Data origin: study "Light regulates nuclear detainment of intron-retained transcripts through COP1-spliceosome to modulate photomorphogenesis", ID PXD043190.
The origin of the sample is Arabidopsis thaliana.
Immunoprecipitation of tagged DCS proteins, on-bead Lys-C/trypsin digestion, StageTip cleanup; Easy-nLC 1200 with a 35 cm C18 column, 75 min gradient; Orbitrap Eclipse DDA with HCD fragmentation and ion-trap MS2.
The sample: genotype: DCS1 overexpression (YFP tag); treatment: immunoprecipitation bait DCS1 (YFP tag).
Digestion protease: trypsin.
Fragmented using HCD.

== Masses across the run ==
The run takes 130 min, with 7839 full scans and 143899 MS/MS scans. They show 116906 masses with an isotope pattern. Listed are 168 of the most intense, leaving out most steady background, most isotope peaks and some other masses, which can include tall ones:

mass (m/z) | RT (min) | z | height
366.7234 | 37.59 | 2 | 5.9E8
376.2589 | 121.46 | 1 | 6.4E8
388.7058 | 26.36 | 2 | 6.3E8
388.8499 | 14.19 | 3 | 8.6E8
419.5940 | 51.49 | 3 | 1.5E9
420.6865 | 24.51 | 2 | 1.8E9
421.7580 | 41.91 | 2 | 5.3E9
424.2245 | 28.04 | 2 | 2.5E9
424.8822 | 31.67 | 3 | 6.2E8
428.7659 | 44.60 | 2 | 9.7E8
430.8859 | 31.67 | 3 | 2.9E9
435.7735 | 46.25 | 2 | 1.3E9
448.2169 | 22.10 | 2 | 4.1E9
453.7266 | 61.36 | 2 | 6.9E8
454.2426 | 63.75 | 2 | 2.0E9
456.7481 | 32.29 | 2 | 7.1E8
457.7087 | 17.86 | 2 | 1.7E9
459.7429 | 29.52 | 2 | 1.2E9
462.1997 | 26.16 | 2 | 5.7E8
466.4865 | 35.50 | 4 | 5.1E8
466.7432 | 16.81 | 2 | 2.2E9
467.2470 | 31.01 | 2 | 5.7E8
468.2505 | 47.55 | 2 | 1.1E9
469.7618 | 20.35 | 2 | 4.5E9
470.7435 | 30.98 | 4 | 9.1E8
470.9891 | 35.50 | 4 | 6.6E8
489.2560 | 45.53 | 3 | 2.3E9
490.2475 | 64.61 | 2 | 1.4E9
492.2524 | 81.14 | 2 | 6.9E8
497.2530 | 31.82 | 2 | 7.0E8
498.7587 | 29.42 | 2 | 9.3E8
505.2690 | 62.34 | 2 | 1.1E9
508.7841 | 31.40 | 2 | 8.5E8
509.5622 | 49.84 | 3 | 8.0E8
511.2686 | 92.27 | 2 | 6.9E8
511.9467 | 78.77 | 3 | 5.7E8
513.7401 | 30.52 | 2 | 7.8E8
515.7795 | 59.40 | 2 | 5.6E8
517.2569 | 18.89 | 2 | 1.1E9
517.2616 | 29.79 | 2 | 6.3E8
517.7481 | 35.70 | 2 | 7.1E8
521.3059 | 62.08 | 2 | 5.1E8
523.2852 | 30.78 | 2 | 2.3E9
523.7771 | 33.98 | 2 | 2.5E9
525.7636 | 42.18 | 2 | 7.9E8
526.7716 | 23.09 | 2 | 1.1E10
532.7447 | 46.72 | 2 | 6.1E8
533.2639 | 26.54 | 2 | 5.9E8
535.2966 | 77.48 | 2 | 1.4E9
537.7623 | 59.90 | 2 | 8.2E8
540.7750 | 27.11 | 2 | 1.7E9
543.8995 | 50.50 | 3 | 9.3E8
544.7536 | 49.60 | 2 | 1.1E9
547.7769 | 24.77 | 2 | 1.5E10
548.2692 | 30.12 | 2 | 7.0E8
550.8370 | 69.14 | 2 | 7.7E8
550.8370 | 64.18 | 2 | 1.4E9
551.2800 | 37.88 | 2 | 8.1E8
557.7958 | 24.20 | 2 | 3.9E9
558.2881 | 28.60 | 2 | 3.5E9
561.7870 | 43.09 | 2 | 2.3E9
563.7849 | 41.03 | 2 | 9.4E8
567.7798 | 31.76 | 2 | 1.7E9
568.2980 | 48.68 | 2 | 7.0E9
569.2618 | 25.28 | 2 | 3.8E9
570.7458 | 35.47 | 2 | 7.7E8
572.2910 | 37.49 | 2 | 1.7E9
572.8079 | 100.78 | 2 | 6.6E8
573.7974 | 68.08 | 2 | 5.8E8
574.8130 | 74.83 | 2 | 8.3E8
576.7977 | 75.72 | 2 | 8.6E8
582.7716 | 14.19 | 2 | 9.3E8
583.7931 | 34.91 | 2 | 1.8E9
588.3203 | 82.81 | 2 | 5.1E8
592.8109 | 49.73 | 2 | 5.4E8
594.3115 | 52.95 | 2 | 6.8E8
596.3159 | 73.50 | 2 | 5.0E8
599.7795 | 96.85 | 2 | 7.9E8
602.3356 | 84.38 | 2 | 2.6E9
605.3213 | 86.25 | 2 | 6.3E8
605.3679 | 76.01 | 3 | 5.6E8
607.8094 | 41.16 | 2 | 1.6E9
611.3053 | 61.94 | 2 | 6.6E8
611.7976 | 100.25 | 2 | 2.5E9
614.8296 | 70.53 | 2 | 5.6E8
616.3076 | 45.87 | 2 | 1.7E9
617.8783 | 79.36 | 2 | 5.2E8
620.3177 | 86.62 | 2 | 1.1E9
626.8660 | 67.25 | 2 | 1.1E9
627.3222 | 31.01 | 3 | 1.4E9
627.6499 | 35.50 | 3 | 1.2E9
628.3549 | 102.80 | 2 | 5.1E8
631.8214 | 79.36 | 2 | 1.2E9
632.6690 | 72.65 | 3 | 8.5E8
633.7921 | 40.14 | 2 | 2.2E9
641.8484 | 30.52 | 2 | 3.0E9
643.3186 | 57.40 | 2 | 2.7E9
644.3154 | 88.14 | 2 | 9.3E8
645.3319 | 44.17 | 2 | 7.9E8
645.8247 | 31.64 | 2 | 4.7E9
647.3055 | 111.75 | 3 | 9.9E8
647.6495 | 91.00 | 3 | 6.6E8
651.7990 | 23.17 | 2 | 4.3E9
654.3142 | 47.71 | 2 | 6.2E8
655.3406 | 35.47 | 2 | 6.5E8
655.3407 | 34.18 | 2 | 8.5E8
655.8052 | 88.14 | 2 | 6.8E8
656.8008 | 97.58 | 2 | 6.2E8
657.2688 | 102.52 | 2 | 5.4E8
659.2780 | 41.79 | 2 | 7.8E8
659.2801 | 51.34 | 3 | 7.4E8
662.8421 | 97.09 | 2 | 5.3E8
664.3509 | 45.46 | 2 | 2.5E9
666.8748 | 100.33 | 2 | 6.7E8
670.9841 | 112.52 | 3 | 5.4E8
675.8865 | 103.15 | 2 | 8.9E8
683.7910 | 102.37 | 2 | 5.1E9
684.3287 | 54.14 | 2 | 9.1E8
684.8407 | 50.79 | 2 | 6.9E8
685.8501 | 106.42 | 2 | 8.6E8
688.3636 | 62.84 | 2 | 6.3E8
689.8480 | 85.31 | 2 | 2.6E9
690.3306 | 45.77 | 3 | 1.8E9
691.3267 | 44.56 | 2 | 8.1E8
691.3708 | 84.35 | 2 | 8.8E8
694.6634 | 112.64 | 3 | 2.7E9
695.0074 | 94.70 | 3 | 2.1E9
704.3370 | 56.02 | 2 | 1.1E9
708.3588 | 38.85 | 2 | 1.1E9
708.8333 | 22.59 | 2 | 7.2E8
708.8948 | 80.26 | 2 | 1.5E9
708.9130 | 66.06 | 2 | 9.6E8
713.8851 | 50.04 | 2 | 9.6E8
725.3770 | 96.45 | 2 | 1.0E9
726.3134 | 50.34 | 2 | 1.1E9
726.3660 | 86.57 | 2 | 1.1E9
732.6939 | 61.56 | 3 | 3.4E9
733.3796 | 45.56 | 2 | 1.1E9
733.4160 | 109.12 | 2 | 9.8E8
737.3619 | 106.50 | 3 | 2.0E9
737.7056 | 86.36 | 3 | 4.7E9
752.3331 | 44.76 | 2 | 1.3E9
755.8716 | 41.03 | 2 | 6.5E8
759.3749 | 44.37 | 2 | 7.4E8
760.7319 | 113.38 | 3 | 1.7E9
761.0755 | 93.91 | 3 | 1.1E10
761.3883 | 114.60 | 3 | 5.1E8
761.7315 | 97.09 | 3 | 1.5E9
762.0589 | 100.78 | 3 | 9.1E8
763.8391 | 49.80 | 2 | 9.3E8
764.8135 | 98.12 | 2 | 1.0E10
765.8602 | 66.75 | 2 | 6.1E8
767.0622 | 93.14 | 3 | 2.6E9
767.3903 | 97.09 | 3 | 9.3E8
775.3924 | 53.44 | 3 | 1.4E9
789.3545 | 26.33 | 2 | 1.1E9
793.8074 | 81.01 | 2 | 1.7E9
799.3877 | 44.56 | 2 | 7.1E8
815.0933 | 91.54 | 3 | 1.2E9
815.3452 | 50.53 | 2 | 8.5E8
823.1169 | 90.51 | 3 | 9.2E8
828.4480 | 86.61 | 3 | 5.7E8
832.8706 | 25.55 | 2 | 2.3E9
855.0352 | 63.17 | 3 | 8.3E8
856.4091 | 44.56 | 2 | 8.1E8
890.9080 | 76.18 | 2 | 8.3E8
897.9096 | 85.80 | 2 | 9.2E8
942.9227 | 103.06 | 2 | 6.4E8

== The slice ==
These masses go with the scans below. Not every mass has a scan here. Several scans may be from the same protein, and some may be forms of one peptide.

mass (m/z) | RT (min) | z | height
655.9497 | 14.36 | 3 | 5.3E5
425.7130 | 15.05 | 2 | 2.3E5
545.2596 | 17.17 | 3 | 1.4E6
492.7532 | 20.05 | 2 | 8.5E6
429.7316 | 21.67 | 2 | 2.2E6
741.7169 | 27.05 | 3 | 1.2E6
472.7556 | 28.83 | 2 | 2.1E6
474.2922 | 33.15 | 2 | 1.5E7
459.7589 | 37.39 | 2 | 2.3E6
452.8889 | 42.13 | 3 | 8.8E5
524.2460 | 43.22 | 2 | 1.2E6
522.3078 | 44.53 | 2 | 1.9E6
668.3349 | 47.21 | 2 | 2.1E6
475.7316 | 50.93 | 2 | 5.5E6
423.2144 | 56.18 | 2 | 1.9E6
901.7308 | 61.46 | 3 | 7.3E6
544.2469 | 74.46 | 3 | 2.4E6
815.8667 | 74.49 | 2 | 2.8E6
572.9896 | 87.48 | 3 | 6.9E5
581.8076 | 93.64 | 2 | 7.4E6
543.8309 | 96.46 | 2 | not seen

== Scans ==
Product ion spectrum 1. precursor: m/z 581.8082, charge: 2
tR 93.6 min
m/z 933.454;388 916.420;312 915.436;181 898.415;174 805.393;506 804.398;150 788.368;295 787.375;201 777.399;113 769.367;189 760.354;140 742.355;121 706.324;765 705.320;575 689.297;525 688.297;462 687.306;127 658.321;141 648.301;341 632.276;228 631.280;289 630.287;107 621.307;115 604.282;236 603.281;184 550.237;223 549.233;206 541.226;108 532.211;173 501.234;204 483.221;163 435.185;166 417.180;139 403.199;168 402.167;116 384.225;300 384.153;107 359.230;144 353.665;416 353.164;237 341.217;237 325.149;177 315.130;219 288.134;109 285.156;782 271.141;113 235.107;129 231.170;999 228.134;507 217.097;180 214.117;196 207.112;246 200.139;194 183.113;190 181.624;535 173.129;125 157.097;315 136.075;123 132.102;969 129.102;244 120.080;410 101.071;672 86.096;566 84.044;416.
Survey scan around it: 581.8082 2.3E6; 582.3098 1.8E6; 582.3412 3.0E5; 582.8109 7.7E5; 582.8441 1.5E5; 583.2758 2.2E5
Possible sequences: {"FSAENVGVQVL": "almost certain"}
Protein: Thiol protease aleurain (ALEU, Q8H166)
Ions assigned:
132.102	y1
231.170	y2
359.230	y3
235.107	b2
435.185	b4
549.233	b5
648.301	b6
705.320	b7
804.398	b8
341.217	y3-H2O
217.097	b2-H2O
288.134	b3-H2O
417.180	b4-H2O
532.211	b5-NH3
630.287	b6-H2O
631.280	b6-NH3
687.306	b7-H2O
688.297	b7-NH3
787.375	b8-NH3
915.436	b9-NH3
207.112	a2
271.141	int NVG
285.156	int GVQ
315.130	int AEN
384.225	int VGVQ
84.044	Imm-E-H2O
86.096	Imm-L/I
101.071	Imm-Q
120.080	Imm-F

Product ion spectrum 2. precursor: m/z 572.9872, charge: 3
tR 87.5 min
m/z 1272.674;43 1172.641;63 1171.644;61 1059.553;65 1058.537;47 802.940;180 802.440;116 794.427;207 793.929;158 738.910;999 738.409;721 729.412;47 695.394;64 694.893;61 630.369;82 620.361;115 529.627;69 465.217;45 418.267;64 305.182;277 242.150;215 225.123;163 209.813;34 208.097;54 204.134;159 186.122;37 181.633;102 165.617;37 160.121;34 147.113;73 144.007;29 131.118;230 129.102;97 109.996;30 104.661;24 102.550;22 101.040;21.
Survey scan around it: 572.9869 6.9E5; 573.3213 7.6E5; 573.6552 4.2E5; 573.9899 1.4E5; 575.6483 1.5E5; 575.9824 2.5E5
Possible sequences: {"LQSEAVREAITTITGK": "almost certain"}
Protein: Large ribosomal subunit protein uL1z (RPL10AA, Q8VZB9)
Ions assigned:
147.113	y1
204.134	y2
305.182	y3
418.267	y4
620.361	y6
630.369	y12²⁺
694.893	y13²⁺
738.409	y14²⁺
802.440	y15²⁺
242.150	b2
129.102	y1-H2O
186.122	y2-H2O
793.929	y15-NH3²⁺
225.123	b2-NH3
695.394	y13²⁺ 13C
738.910	y14²⁺ 13C
794.427	y15-NH3²⁺ 13C
802.940	y15²⁺ 13C

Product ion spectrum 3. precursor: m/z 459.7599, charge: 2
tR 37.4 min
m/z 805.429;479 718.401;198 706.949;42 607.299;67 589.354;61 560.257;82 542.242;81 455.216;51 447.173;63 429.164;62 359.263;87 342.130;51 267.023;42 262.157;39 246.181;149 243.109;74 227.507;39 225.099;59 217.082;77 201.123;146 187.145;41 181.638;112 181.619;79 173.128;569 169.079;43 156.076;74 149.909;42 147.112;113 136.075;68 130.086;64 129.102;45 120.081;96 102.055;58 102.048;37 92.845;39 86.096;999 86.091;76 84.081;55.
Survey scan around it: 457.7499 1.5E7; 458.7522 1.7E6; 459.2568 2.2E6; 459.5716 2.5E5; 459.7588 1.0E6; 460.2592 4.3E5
Possible sequences: {"LSEETLVK": "almost certain"}
Protein: ZFYVE26-like TPR repeats domain-containing protein (C24_LOCUS8816, A0A5S9X165)
Ions assigned:
147.112	y1
246.181	y2
359.263	y3
589.354	y5
718.401	y6
805.429	y7
201.123	b2
560.257	b5
129.102	y1-H2O
130.086	y1-NH3
542.242	b5-H2O
173.128	a2
217.082	int SE
447.173	int SEET
84.081	Imm-K-NH3
86.096	Imm-L/I
102.055	Imm-E

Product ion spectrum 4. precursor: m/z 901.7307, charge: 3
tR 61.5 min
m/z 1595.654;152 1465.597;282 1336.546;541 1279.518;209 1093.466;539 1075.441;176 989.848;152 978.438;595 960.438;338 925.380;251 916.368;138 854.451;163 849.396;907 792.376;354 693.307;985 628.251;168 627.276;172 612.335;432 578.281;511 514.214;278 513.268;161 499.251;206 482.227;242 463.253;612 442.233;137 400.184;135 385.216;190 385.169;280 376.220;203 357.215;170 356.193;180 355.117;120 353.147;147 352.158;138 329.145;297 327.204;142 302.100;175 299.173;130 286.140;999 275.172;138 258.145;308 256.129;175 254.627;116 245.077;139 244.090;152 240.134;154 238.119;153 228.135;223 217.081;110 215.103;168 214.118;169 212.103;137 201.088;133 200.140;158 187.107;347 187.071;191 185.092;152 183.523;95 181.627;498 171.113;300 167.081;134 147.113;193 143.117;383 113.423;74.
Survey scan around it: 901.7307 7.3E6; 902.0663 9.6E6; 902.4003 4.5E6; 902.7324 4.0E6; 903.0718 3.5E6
Possible sequences: {"AVDVNIGANPSAEEGGEDEGVDDSTQK": "almost certain"}
Protein: Translationally-controlled tumor protein 1 (TCTP1, P31265)
Ions assigned:
147.113	y1
275.172	y2
376.220	y3
463.253	y4
578.281	y5
693.307	y6
792.376	y7
849.396	y8
978.438	y9
1093.466	y10
1279.518	y12
1336.546	y13
1465.597	y14
925.380	y18²⁺
171.113	b2
286.140	b3
499.251	b5
612.335	b6
960.438	y9-H2O
916.368	y18-H2O²⁺
482.227	b5-NH3
143.117	a2
258.145	a3
167.081	int PS-H2O
185.092	int PS
187.071	int EG
187.107	int VD-CO
200.140	int NI-CO
201.088	int AE
212.103	int NP
214.118	int VN
215.103	int VD
217.081	int ED-CO
228.135	int NI
238.119	int PSA-H2O
245.077	int ED
256.129	int PSA
302.100	int GED
327.204	int VNI
329.145	int DVN
356.193	int NIGA
442.233	int DVNI
514.214	int PSAEE

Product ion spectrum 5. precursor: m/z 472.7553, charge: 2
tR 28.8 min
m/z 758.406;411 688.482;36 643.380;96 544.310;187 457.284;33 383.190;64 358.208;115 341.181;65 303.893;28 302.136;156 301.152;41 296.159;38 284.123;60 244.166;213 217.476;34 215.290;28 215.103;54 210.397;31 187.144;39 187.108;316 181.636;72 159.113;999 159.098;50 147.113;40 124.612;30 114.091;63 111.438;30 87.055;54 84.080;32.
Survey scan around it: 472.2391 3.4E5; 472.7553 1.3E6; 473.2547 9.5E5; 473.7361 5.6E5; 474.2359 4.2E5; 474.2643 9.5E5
Possible sequences: {"SVDVSVNPK": "almost certain"}
Protein: Transcription regulator (AXX17_At1g01200, A0A178WMX0)
Ions assigned:
147.113	y1
244.166	y2
358.208	y3
544.310	y5
643.380	y6
758.406	y7
187.108	b2
302.136	b3
341.181	y3-NH3
284.123	b3-H2O
383.190	b4-H2O
159.113	a2
215.103	int VD
301.152	int SVN
84.080	Imm-K-NH3
87.055	Imm-N

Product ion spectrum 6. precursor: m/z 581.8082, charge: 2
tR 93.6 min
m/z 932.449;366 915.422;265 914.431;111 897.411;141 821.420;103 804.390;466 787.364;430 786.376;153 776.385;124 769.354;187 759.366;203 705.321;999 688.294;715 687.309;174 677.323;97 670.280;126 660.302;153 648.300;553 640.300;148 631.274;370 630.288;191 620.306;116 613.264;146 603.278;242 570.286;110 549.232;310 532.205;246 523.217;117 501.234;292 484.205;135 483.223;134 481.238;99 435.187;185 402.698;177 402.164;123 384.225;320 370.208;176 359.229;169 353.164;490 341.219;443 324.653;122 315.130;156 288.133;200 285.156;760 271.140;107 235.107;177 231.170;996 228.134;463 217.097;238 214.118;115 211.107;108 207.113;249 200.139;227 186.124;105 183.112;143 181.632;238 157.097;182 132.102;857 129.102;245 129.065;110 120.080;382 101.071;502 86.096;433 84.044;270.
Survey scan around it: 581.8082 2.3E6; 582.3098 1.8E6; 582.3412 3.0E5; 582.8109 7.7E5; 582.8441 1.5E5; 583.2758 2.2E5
Same precursor as scan 1 and at about the same time. Shared peaks include that scan's b4, b5, b6, b7, b8, y1, y2 and y3.
Possible sequences: {"FSAENVGVQVL": "almost certain"}
Protein: Thiol protease aleurain (ALEU, Q8H166)
Ions assigned:
132.102	y1
231.170	y2
359.229	y3
235.107	b2
435.187	b4
549.232	b5
648.300	b6
705.321	b7
804.390	b8
932.449	b9
341.219	y3-H2O
217.097	b2-H2O
288.133	b3-H2O
532.205	b5-NH3
630.288	b6-H2O
631.274	b6-NH3
687.309	b7-H2O
688.294	b7-NH3
786.376	b8-H2O
787.364	b8-NH3
914.431	b9-H2O
915.422	b9-NH3
207.113	a2
620.306	a6
677.323	a7
129.102	int VG-CO
157.097	int VG
186.124	int NV-CO
200.139	int VQ-CO
214.118	int NV
228.134	int VQ
271.140	int NVG
285.156	int GVQ
315.130	int AEN
370.208	int NVGV
384.225	int VGVQ
402.164	int SAEN
84.044	Imm-E-H2O
86.096	Imm-L/I
101.071	Imm-Q
120.080	Imm-F

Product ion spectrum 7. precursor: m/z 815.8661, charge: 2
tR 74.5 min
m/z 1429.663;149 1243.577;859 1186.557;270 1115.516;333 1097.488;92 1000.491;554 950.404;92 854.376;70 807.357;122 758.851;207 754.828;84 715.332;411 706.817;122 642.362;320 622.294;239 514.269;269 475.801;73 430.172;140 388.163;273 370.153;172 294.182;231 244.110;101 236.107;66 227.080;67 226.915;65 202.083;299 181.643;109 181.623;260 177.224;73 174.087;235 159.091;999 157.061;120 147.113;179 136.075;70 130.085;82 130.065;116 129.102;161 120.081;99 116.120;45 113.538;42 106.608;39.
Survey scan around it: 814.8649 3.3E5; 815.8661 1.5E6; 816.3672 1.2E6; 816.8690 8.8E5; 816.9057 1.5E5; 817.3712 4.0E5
Possible sequences: {"NSWGADWGDKGYFK": "almost certain"}
Protein: Thiol protease aleurain (ALEU, Q8H166)
Ions assigned:
147.113	y1
294.182	y2
514.269	y4
642.362	y5
1000.491	y8
1115.516	y9
1186.557	y10
1243.577	y11
622.294	y11²⁺
1429.663	y12
715.332	y12²⁺
758.851	y13²⁺
202.083	b2
388.163	b3
129.102	y1-H2O
130.085	y1-NH3
706.817	y12-NH3²⁺
370.153	b3-H2O
174.087	a2
807.357	precursor-NH3²⁺
244.110	int WG
430.172	int WGAD
120.081	Imm-F
136.075	Imm-Y
159.091	Imm-W

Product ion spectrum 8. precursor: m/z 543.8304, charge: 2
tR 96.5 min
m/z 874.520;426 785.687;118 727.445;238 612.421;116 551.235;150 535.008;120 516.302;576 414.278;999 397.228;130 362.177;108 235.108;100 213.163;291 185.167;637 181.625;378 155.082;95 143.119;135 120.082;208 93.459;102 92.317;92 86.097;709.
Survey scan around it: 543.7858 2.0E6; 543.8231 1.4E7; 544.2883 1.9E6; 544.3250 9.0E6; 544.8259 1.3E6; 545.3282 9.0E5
Possible sequences: {"VLFDVVPGIK": "highly likely"}
Protein: ZFYVE26-like TPR repeats domain-containing protein (C24_LOCUS8816, A0A5S9X165)
Ions assigned:
414.278	y4
727.445	y7
874.520	y8
213.163	b2
185.167	a2
155.082	int PG
86.097	Imm-L/I
120.082	Imm-F

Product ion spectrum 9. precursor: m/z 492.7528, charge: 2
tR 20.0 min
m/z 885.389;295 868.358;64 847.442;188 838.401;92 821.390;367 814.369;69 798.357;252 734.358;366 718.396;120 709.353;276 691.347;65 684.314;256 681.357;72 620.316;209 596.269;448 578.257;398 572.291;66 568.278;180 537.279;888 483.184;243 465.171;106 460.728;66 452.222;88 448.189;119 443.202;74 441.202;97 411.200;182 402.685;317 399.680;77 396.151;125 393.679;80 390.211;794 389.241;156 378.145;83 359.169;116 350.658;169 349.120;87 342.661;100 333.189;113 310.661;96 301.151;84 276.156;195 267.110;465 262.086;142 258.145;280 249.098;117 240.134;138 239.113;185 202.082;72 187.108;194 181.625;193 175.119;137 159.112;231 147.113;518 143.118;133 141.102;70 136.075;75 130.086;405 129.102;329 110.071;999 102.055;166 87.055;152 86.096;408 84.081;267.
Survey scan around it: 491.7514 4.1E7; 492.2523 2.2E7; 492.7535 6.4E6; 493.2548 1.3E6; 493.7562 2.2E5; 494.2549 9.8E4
Possible sequences: {"HEESILEK": "almost certain"}
Protein: Reticulon-like protein B4 (RTNLB4, Q9FFS0)
Ions assigned:
147.113	y1
276.156	y2
389.241	y3
718.396	y6
847.442	y7
267.110	b2
396.151	b3
483.184	b4
596.269	b5
709.353	b6
838.401	b7
129.102	y1-H2O
130.086	y1-NH3
258.145	y2-H2O
249.098	b2-H2O
378.145	b3-H2O
465.171	b4-H2O
578.257	b5-H2O
691.347	b6-H2O
239.113	a2
568.278	a5
681.357	a6
84.081	Imm-K-NH3
86.096	Imm-L/I
102.055	Imm-E
110.071	Imm-H

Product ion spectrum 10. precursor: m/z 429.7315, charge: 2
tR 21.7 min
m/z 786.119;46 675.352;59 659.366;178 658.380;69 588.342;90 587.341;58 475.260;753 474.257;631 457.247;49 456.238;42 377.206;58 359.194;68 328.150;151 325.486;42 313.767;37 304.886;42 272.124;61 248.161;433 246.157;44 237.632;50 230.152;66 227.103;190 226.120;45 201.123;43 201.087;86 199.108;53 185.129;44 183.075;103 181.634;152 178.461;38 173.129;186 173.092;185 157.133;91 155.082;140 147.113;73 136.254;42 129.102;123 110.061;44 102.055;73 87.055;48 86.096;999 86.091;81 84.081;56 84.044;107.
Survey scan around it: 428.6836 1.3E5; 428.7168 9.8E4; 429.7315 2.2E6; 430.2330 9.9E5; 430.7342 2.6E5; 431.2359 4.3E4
Possible sequences: {"EAALPETK": "almost certain"}
Protein: Thiol protease aleurain (ALEU, Q8H166)
Ions assigned:
147.113	y1
248.161	y2
377.206	y3
474.257	y4
237.632	y4²⁺
587.341	y5
658.380	y6
201.087	b2
272.124	b3
129.102	y1-H2O
230.152	y2-H2O
359.194	y3-H2O
183.075	b2-H2O
102.055	a1
173.092	a2
157.133	int AL-CO
185.129	int AL
199.108	int PE-CO
227.103	int PE
328.150	int PET
84.044	Imm-E-H2O
84.081	Imm-K-NH3
86.096	Imm-L/I

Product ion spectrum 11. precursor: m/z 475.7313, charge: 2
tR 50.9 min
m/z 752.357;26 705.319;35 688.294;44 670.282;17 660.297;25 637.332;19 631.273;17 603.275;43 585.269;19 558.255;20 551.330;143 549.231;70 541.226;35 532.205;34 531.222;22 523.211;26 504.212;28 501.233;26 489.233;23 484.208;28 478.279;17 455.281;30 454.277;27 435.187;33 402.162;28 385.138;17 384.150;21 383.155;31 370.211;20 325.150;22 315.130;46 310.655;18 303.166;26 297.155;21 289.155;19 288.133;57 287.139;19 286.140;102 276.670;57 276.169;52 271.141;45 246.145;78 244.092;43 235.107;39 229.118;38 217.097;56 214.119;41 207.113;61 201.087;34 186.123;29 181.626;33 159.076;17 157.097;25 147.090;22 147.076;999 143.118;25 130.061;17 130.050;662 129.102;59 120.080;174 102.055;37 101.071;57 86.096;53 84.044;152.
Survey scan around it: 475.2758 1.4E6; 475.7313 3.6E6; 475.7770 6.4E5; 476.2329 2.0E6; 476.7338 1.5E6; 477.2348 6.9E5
Relative to scan 1, this peptide measures about 212.15 Da lighter. Shared peaks include scan 1's b2, b4, b5 and b7. Moved by the same mass: that scan's y3 to 147.076 (y1 here).
Possible sequences: {"FSAENVGVQ": "almost certain"}
Protein: Thiol protease aleurain (ALEU, Q8H166)
Ions assigned:
147.076	y1
246.145	y2
303.166	y3
235.107	b2
435.187	b4
549.231	b5
705.319	b7
130.050	y1-NH3
229.118	y2-NH3
286.140	y3-NH3
217.097	b2-H2O
288.133	b3-H2O
531.222	b5-H2O
532.205	b5-NH3
631.273	b6-NH3
688.294	b7-NH3
207.113	a2
129.102	int VG-CO
157.097	int VG
159.076	int SA
186.123	int NV-CO
201.087	int AE
214.119	int NV
244.092	int EN
271.141	int NVG
315.130	int AEN
370.211	int NVGV
402.162	int SAEN
84.044	Imm-E-H2O
101.071	Imm-Q
102.055	Imm-E
120.080	Imm-F

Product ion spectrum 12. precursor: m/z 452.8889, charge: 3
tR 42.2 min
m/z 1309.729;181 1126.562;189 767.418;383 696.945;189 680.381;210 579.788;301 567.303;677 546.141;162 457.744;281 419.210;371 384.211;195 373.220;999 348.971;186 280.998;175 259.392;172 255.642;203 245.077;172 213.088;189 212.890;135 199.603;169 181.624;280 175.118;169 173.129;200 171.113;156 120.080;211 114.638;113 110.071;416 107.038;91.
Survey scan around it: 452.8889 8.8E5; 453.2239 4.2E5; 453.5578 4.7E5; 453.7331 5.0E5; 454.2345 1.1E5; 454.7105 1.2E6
Possible sequences: {"TPDEFSIGHPTR": "almost certain"}
Protein: Rhodanese-like domain-containing protein 15, chloroplastic (STR15, Q38853)
Ions assigned:
175.118	y1
373.220	y3
255.642	y4²⁺
567.303	y5
680.381	y6
767.418	y7
384.211	y7²⁺
457.744	y8²⁺
579.788	y10²⁺
419.210	y11³⁺
171.113	a2
213.088	int PD
245.077	int DE
110.071	Imm-H
120.080	Imm-F

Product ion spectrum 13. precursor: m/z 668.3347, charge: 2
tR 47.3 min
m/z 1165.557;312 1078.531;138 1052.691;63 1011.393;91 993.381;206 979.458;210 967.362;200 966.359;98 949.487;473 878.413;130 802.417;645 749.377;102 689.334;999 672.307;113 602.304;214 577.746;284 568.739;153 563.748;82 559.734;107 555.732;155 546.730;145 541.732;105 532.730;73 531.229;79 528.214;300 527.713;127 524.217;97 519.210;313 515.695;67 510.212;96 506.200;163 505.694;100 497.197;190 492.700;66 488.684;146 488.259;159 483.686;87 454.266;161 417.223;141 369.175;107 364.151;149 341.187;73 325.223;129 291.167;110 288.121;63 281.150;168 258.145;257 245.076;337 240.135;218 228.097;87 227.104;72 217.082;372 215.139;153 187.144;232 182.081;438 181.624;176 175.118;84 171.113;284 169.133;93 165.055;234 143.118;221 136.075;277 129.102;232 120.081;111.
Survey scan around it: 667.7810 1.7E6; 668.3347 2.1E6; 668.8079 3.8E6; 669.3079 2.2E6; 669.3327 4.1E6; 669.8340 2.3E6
Possible sequences: {"VASEFLSNAGNAR": "almost certain"}
Protein: Transcription regulator (AXX17_At1g01200, A0A178WMX0)
Ions assigned:
175.118	y1
417.223	y4
488.259	y5
602.304	y6
689.334	y7
802.417	y8
949.487	y9
1078.531	y10
1165.557	y11
171.113	b2
258.145	b3
672.307	y7-NH3
240.135	b3-H2O
369.175	b4-H2O
143.118	a2
288.121	int ASE
364.151	int SEF
120.081	Imm-F

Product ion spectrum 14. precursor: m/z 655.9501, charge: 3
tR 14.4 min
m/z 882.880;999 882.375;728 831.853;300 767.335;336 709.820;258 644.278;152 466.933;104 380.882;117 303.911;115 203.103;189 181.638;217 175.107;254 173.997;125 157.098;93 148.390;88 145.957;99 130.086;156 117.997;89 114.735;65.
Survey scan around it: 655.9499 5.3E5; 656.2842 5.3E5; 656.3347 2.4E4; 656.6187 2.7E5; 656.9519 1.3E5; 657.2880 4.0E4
Possible sequences: {"TTTEDNQTNGREEEEGR": "highly likely"}
Protein: Membrane protein of ER body-like protein (AN1_LOCUS19563, A0A654FTG9)
Ions assigned:
709.820	y12²⁺
767.335	y13²⁺
831.853	y14²⁺
882.375	y15²⁺
203.103	b2
644.278	y11-NH3²⁺
175.107	a2
882.880	y15²⁺ 13C

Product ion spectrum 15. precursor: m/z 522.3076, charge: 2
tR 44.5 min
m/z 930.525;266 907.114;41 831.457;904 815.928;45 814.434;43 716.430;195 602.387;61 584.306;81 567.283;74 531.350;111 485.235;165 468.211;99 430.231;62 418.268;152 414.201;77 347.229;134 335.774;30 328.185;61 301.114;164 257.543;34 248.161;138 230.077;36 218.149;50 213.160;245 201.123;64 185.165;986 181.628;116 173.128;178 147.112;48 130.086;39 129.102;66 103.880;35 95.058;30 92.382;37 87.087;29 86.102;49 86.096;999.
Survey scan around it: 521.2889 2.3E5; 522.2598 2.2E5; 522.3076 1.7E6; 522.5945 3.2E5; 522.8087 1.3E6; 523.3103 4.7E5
Possible sequences: {"IVDNALAVTK": "almost certain"}
Protein: Partial AB-hydrolase lipase domain-containing protein (At1g73920, A0A654ENQ6)
Ions assigned:
147.112	y1
248.161	y2
347.229	y3
418.268	y4
531.350	y5
602.387	y6
716.430	y7
831.457	y8
930.525	y9
213.160	b2
328.185	b3
129.102	y1-H2O
130.086	y1-NH3
814.434	y8-NH3
185.165	a2
173.128	int VT-CO
201.123	int VT
230.077	int DN
301.114	int DNA
414.201	int DNAL
86.096	Imm-L/I

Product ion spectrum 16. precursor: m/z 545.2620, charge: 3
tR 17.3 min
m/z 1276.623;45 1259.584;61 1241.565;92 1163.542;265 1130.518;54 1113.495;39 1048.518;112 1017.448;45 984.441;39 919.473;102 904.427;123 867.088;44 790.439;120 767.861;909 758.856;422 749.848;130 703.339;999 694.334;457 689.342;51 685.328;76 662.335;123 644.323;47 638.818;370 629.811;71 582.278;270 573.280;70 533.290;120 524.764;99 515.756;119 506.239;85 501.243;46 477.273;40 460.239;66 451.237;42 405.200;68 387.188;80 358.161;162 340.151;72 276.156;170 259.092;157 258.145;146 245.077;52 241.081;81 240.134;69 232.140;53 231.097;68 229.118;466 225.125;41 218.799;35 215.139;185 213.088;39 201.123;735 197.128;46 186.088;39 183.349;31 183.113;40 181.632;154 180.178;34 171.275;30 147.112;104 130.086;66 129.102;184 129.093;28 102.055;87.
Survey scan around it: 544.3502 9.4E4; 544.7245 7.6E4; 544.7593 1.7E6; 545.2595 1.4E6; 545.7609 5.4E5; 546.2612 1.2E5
Possible sequences: {"VEEIDEEKEKEEK": "almost certain"}
Protein: Heat shock protein 90-4 (HSP90-4, O03986)
Ions assigned:
147.112	y1
276.156	y2
405.200	y3
533.290	y4
662.335	y5
790.439	y6
919.473	y7
460.239	y7²⁺
1048.518	y8
524.764	y8²⁺
1163.542	y9
582.278	y9²⁺
1276.623	y10
638.818	y10²⁺
703.339	y11²⁺
767.861	y12²⁺
229.118	b2
358.161	b3
129.102	y1-H2O
130.086	y1-NH3
258.145	y2-H2O
387.188	y3-H2O
644.323	y5-H2O
451.237	y7-H2O²⁺
515.756	y8-H2O²⁺
629.811	y10-H2O²⁺
694.334	y11-H2O²⁺
758.856	y12-H2O²⁺
340.151	b3-H2O
201.123	a2
231.097	int EE-CO
241.081	int EE-H2O
245.077	int DE
259.092	int EE
102.055	Imm-E

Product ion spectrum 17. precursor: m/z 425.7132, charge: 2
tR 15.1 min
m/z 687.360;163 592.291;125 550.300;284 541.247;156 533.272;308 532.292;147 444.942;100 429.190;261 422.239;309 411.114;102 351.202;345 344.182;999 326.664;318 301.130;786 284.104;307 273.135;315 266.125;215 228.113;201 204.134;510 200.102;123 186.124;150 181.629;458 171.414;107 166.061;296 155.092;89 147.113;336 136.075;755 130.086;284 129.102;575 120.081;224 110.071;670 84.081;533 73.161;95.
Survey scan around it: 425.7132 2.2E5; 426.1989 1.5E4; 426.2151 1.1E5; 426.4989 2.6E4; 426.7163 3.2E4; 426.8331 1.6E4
Possible sequences: {"YHQAFGK": "almost certain"}
Protein: Thiol protease aleurain (ALEU, Q8H166) (or a close relative)
Ions assigned:
147.113	y1
204.134	y2
351.202	y3
422.239	y4
550.300	y5
687.360	y6
344.182	y6²⁺
301.130	b2
429.190	b3
129.102	y1-H2O
130.086	y1-NH3
186.124	y2-H2O
533.272	y5-NH3
273.135	a2
200.102	int QA
266.125	int HQ
84.081	Imm-K-NH3
110.071	Imm-H
120.081	Imm-F
136.075	Imm-Y

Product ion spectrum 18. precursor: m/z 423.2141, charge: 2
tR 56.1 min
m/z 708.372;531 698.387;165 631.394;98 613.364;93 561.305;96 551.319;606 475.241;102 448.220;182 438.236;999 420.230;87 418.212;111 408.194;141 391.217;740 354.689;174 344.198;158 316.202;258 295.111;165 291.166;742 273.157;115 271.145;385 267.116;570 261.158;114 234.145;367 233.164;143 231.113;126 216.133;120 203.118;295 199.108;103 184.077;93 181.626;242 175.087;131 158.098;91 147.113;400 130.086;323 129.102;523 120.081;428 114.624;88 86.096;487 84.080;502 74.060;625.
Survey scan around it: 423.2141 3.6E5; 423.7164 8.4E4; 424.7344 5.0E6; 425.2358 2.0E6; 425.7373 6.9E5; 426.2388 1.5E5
Possible sequences: {"M(+15.99)FLFGSK": "almost certain"}
Protein: Transcription regulator (AXX17_At1g01200, A0A178WMX0)
Ions assigned:
147.113	y1
234.145	y2
291.166	y3
438.236	y4
551.319	y5
698.387	y6
295.111	b2
408.194	b3
129.102	y1-H2O
130.086	y1-NH3
216.133	y2-H2O
273.157	y3-H2O
231.113	b2-CH4SO
344.198	b3-CH4SO
267.116	a2
391.217	precursor-CH4SO²⁺
233.164	int FL-CO
261.158	int FL
84.080	Imm-K-NH3
86.096	Imm-L/I
120.081	Imm-F

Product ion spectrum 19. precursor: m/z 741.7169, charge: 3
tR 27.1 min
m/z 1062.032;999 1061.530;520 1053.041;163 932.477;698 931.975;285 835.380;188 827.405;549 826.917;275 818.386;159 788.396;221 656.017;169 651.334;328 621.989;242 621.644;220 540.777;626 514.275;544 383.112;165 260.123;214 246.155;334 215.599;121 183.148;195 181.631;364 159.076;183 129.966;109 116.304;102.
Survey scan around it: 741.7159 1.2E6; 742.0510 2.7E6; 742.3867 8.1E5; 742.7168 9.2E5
Possible sequences: unassigned

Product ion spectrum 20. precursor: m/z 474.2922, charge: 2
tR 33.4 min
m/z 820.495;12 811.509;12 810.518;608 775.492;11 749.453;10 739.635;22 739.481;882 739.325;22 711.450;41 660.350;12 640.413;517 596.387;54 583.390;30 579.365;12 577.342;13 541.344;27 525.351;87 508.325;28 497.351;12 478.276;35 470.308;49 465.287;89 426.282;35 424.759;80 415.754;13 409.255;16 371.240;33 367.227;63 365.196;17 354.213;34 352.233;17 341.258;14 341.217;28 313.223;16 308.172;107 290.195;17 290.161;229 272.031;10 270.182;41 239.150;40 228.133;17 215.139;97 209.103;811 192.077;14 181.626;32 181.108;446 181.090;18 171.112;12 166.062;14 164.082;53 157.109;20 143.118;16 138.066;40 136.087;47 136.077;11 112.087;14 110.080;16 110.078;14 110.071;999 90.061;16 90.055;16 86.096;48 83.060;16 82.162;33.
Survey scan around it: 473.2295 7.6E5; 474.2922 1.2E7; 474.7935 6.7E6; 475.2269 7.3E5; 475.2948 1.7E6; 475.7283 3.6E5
Possible sequences: {"HAVGLVRPV": "almost certain"}
Protein: Thiol protease aleurain (ALEU, Q8H166) (or a close relative)
Ions assigned:
215.139	y2
371.240	y3
470.308	y4
583.390	y5
640.413	y6
739.481	y7
810.518	y8
209.103	b2
308.172	b3
365.196	b4
478.276	b5
577.342	b6
367.227	b7²⁺
415.754	b8²⁺
354.213	y3-NH3
290.161	b3-H2O
181.108	a2
465.287	precursor-H2O²⁺
143.118	int AV-CO
171.112	int AV
228.133	int AVG
270.182	int VGL
341.217	int AVGL
426.282	int GLVR
86.096	Imm-L/I
110.071	Imm-H
112.087	Imm-R-NH3

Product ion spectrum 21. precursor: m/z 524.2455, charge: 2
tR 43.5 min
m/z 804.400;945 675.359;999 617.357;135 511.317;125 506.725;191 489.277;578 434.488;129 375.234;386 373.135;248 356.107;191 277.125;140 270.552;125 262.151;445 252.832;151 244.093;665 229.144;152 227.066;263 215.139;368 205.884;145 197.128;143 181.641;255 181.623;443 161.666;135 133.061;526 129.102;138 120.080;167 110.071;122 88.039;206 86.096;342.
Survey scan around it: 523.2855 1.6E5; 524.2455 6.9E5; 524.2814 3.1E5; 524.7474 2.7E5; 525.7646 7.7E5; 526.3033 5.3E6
Possible sequences: {"DQEWNISR": "almost certain"}
Protein: Lycopene beta/epsilon cyclase protein (LCYB, Q0WVA1)
Ions assigned:
262.151	y2
375.234	y3
489.277	y4
675.359	y5
804.400	y6
244.093	b2
373.135	b3
227.066	b2-NH3
356.107	b3-NH3
88.039	a1
86.096	Imm-L/I

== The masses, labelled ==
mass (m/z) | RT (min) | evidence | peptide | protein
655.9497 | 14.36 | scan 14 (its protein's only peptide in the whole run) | TTTEDNQTNGREEEEGR | Membrane protein of ER body-like protein (A0A654FTG9) (rests on one peptide)
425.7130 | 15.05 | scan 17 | YHQAFGK | ALEU (or a close relative)
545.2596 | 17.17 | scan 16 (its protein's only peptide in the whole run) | VEEIDEEKEKEEK | HSP90-4 (rests on one peptide)
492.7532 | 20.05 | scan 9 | HEESILEK | RTNLB4
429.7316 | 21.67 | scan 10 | EAALPETK | ALEU
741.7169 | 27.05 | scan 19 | unknown | -
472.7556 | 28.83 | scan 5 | SVDVSVNPK | Transcription regulator (A0A178WMX0)
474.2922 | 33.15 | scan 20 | HAVGLVRPV | ALEU (or a close relative)
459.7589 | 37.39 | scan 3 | LSEETLVK | ZFYVE26-like TPR repeats domain-containing protein (A0A5S9X165)
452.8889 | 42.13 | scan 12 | TPDEFSIGHPTR | STR15
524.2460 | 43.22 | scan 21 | DQEWNISR | LCYB
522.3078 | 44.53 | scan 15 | IVDNALAVTK | Partial AB-hydrolase lipase domain-containing protein (A0A654ENQ6)
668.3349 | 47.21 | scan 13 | VASEFLSNAGNAR | Transcription regulator (A0A178WMX0)
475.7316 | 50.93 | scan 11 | FSAENVGVQ | ALEU
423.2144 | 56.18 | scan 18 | M(+15.99)FLFGSK | Transcription regulator (A0A178WMX0)
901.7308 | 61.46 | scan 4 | AVDVNIGANPSAEEGGEDEGVDDSTQK | TCTP1
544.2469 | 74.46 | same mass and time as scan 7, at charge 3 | NSWGADWGDKGYFK | ALEU
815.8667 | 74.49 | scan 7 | NSWGADWGDKGYFK | ALEU
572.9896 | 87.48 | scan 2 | LQSEAVREAITTITGK | RPL10AA
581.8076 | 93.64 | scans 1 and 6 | FSAENVGVQVL | ALEU
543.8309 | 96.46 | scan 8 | VLFDVVPGIK | ZFYVE26-like TPR repeats domain-containing protein (A0A5S9X165)

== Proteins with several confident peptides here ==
- Scans 1, 6, 7, 10, 11, 17 and 20: 6 peptides of Thiol protease aleurain (ALEU, Q8H166). These scans cover residues 138-145, 178-184, 240-250, 265-273 and 325-338 of its 358 residues. 2 of the peptides could also come from a close relative.
- Scans 3 and 8: 2 peptides of ZFYVE26-like TPR repeats domain-containing protein (C24_LOCUS8816, A0A5S9X165). These scans cover residues 544-553 and 2293-2300 of its 2487 residues.
- Scans 5, 13 and 18: 3 peptides of Transcription regulator (AXX17_At1g01200, A0A178WMX0). These scans cover residues 769-775, 887-895 and 1512-1524 of its 2378 residues.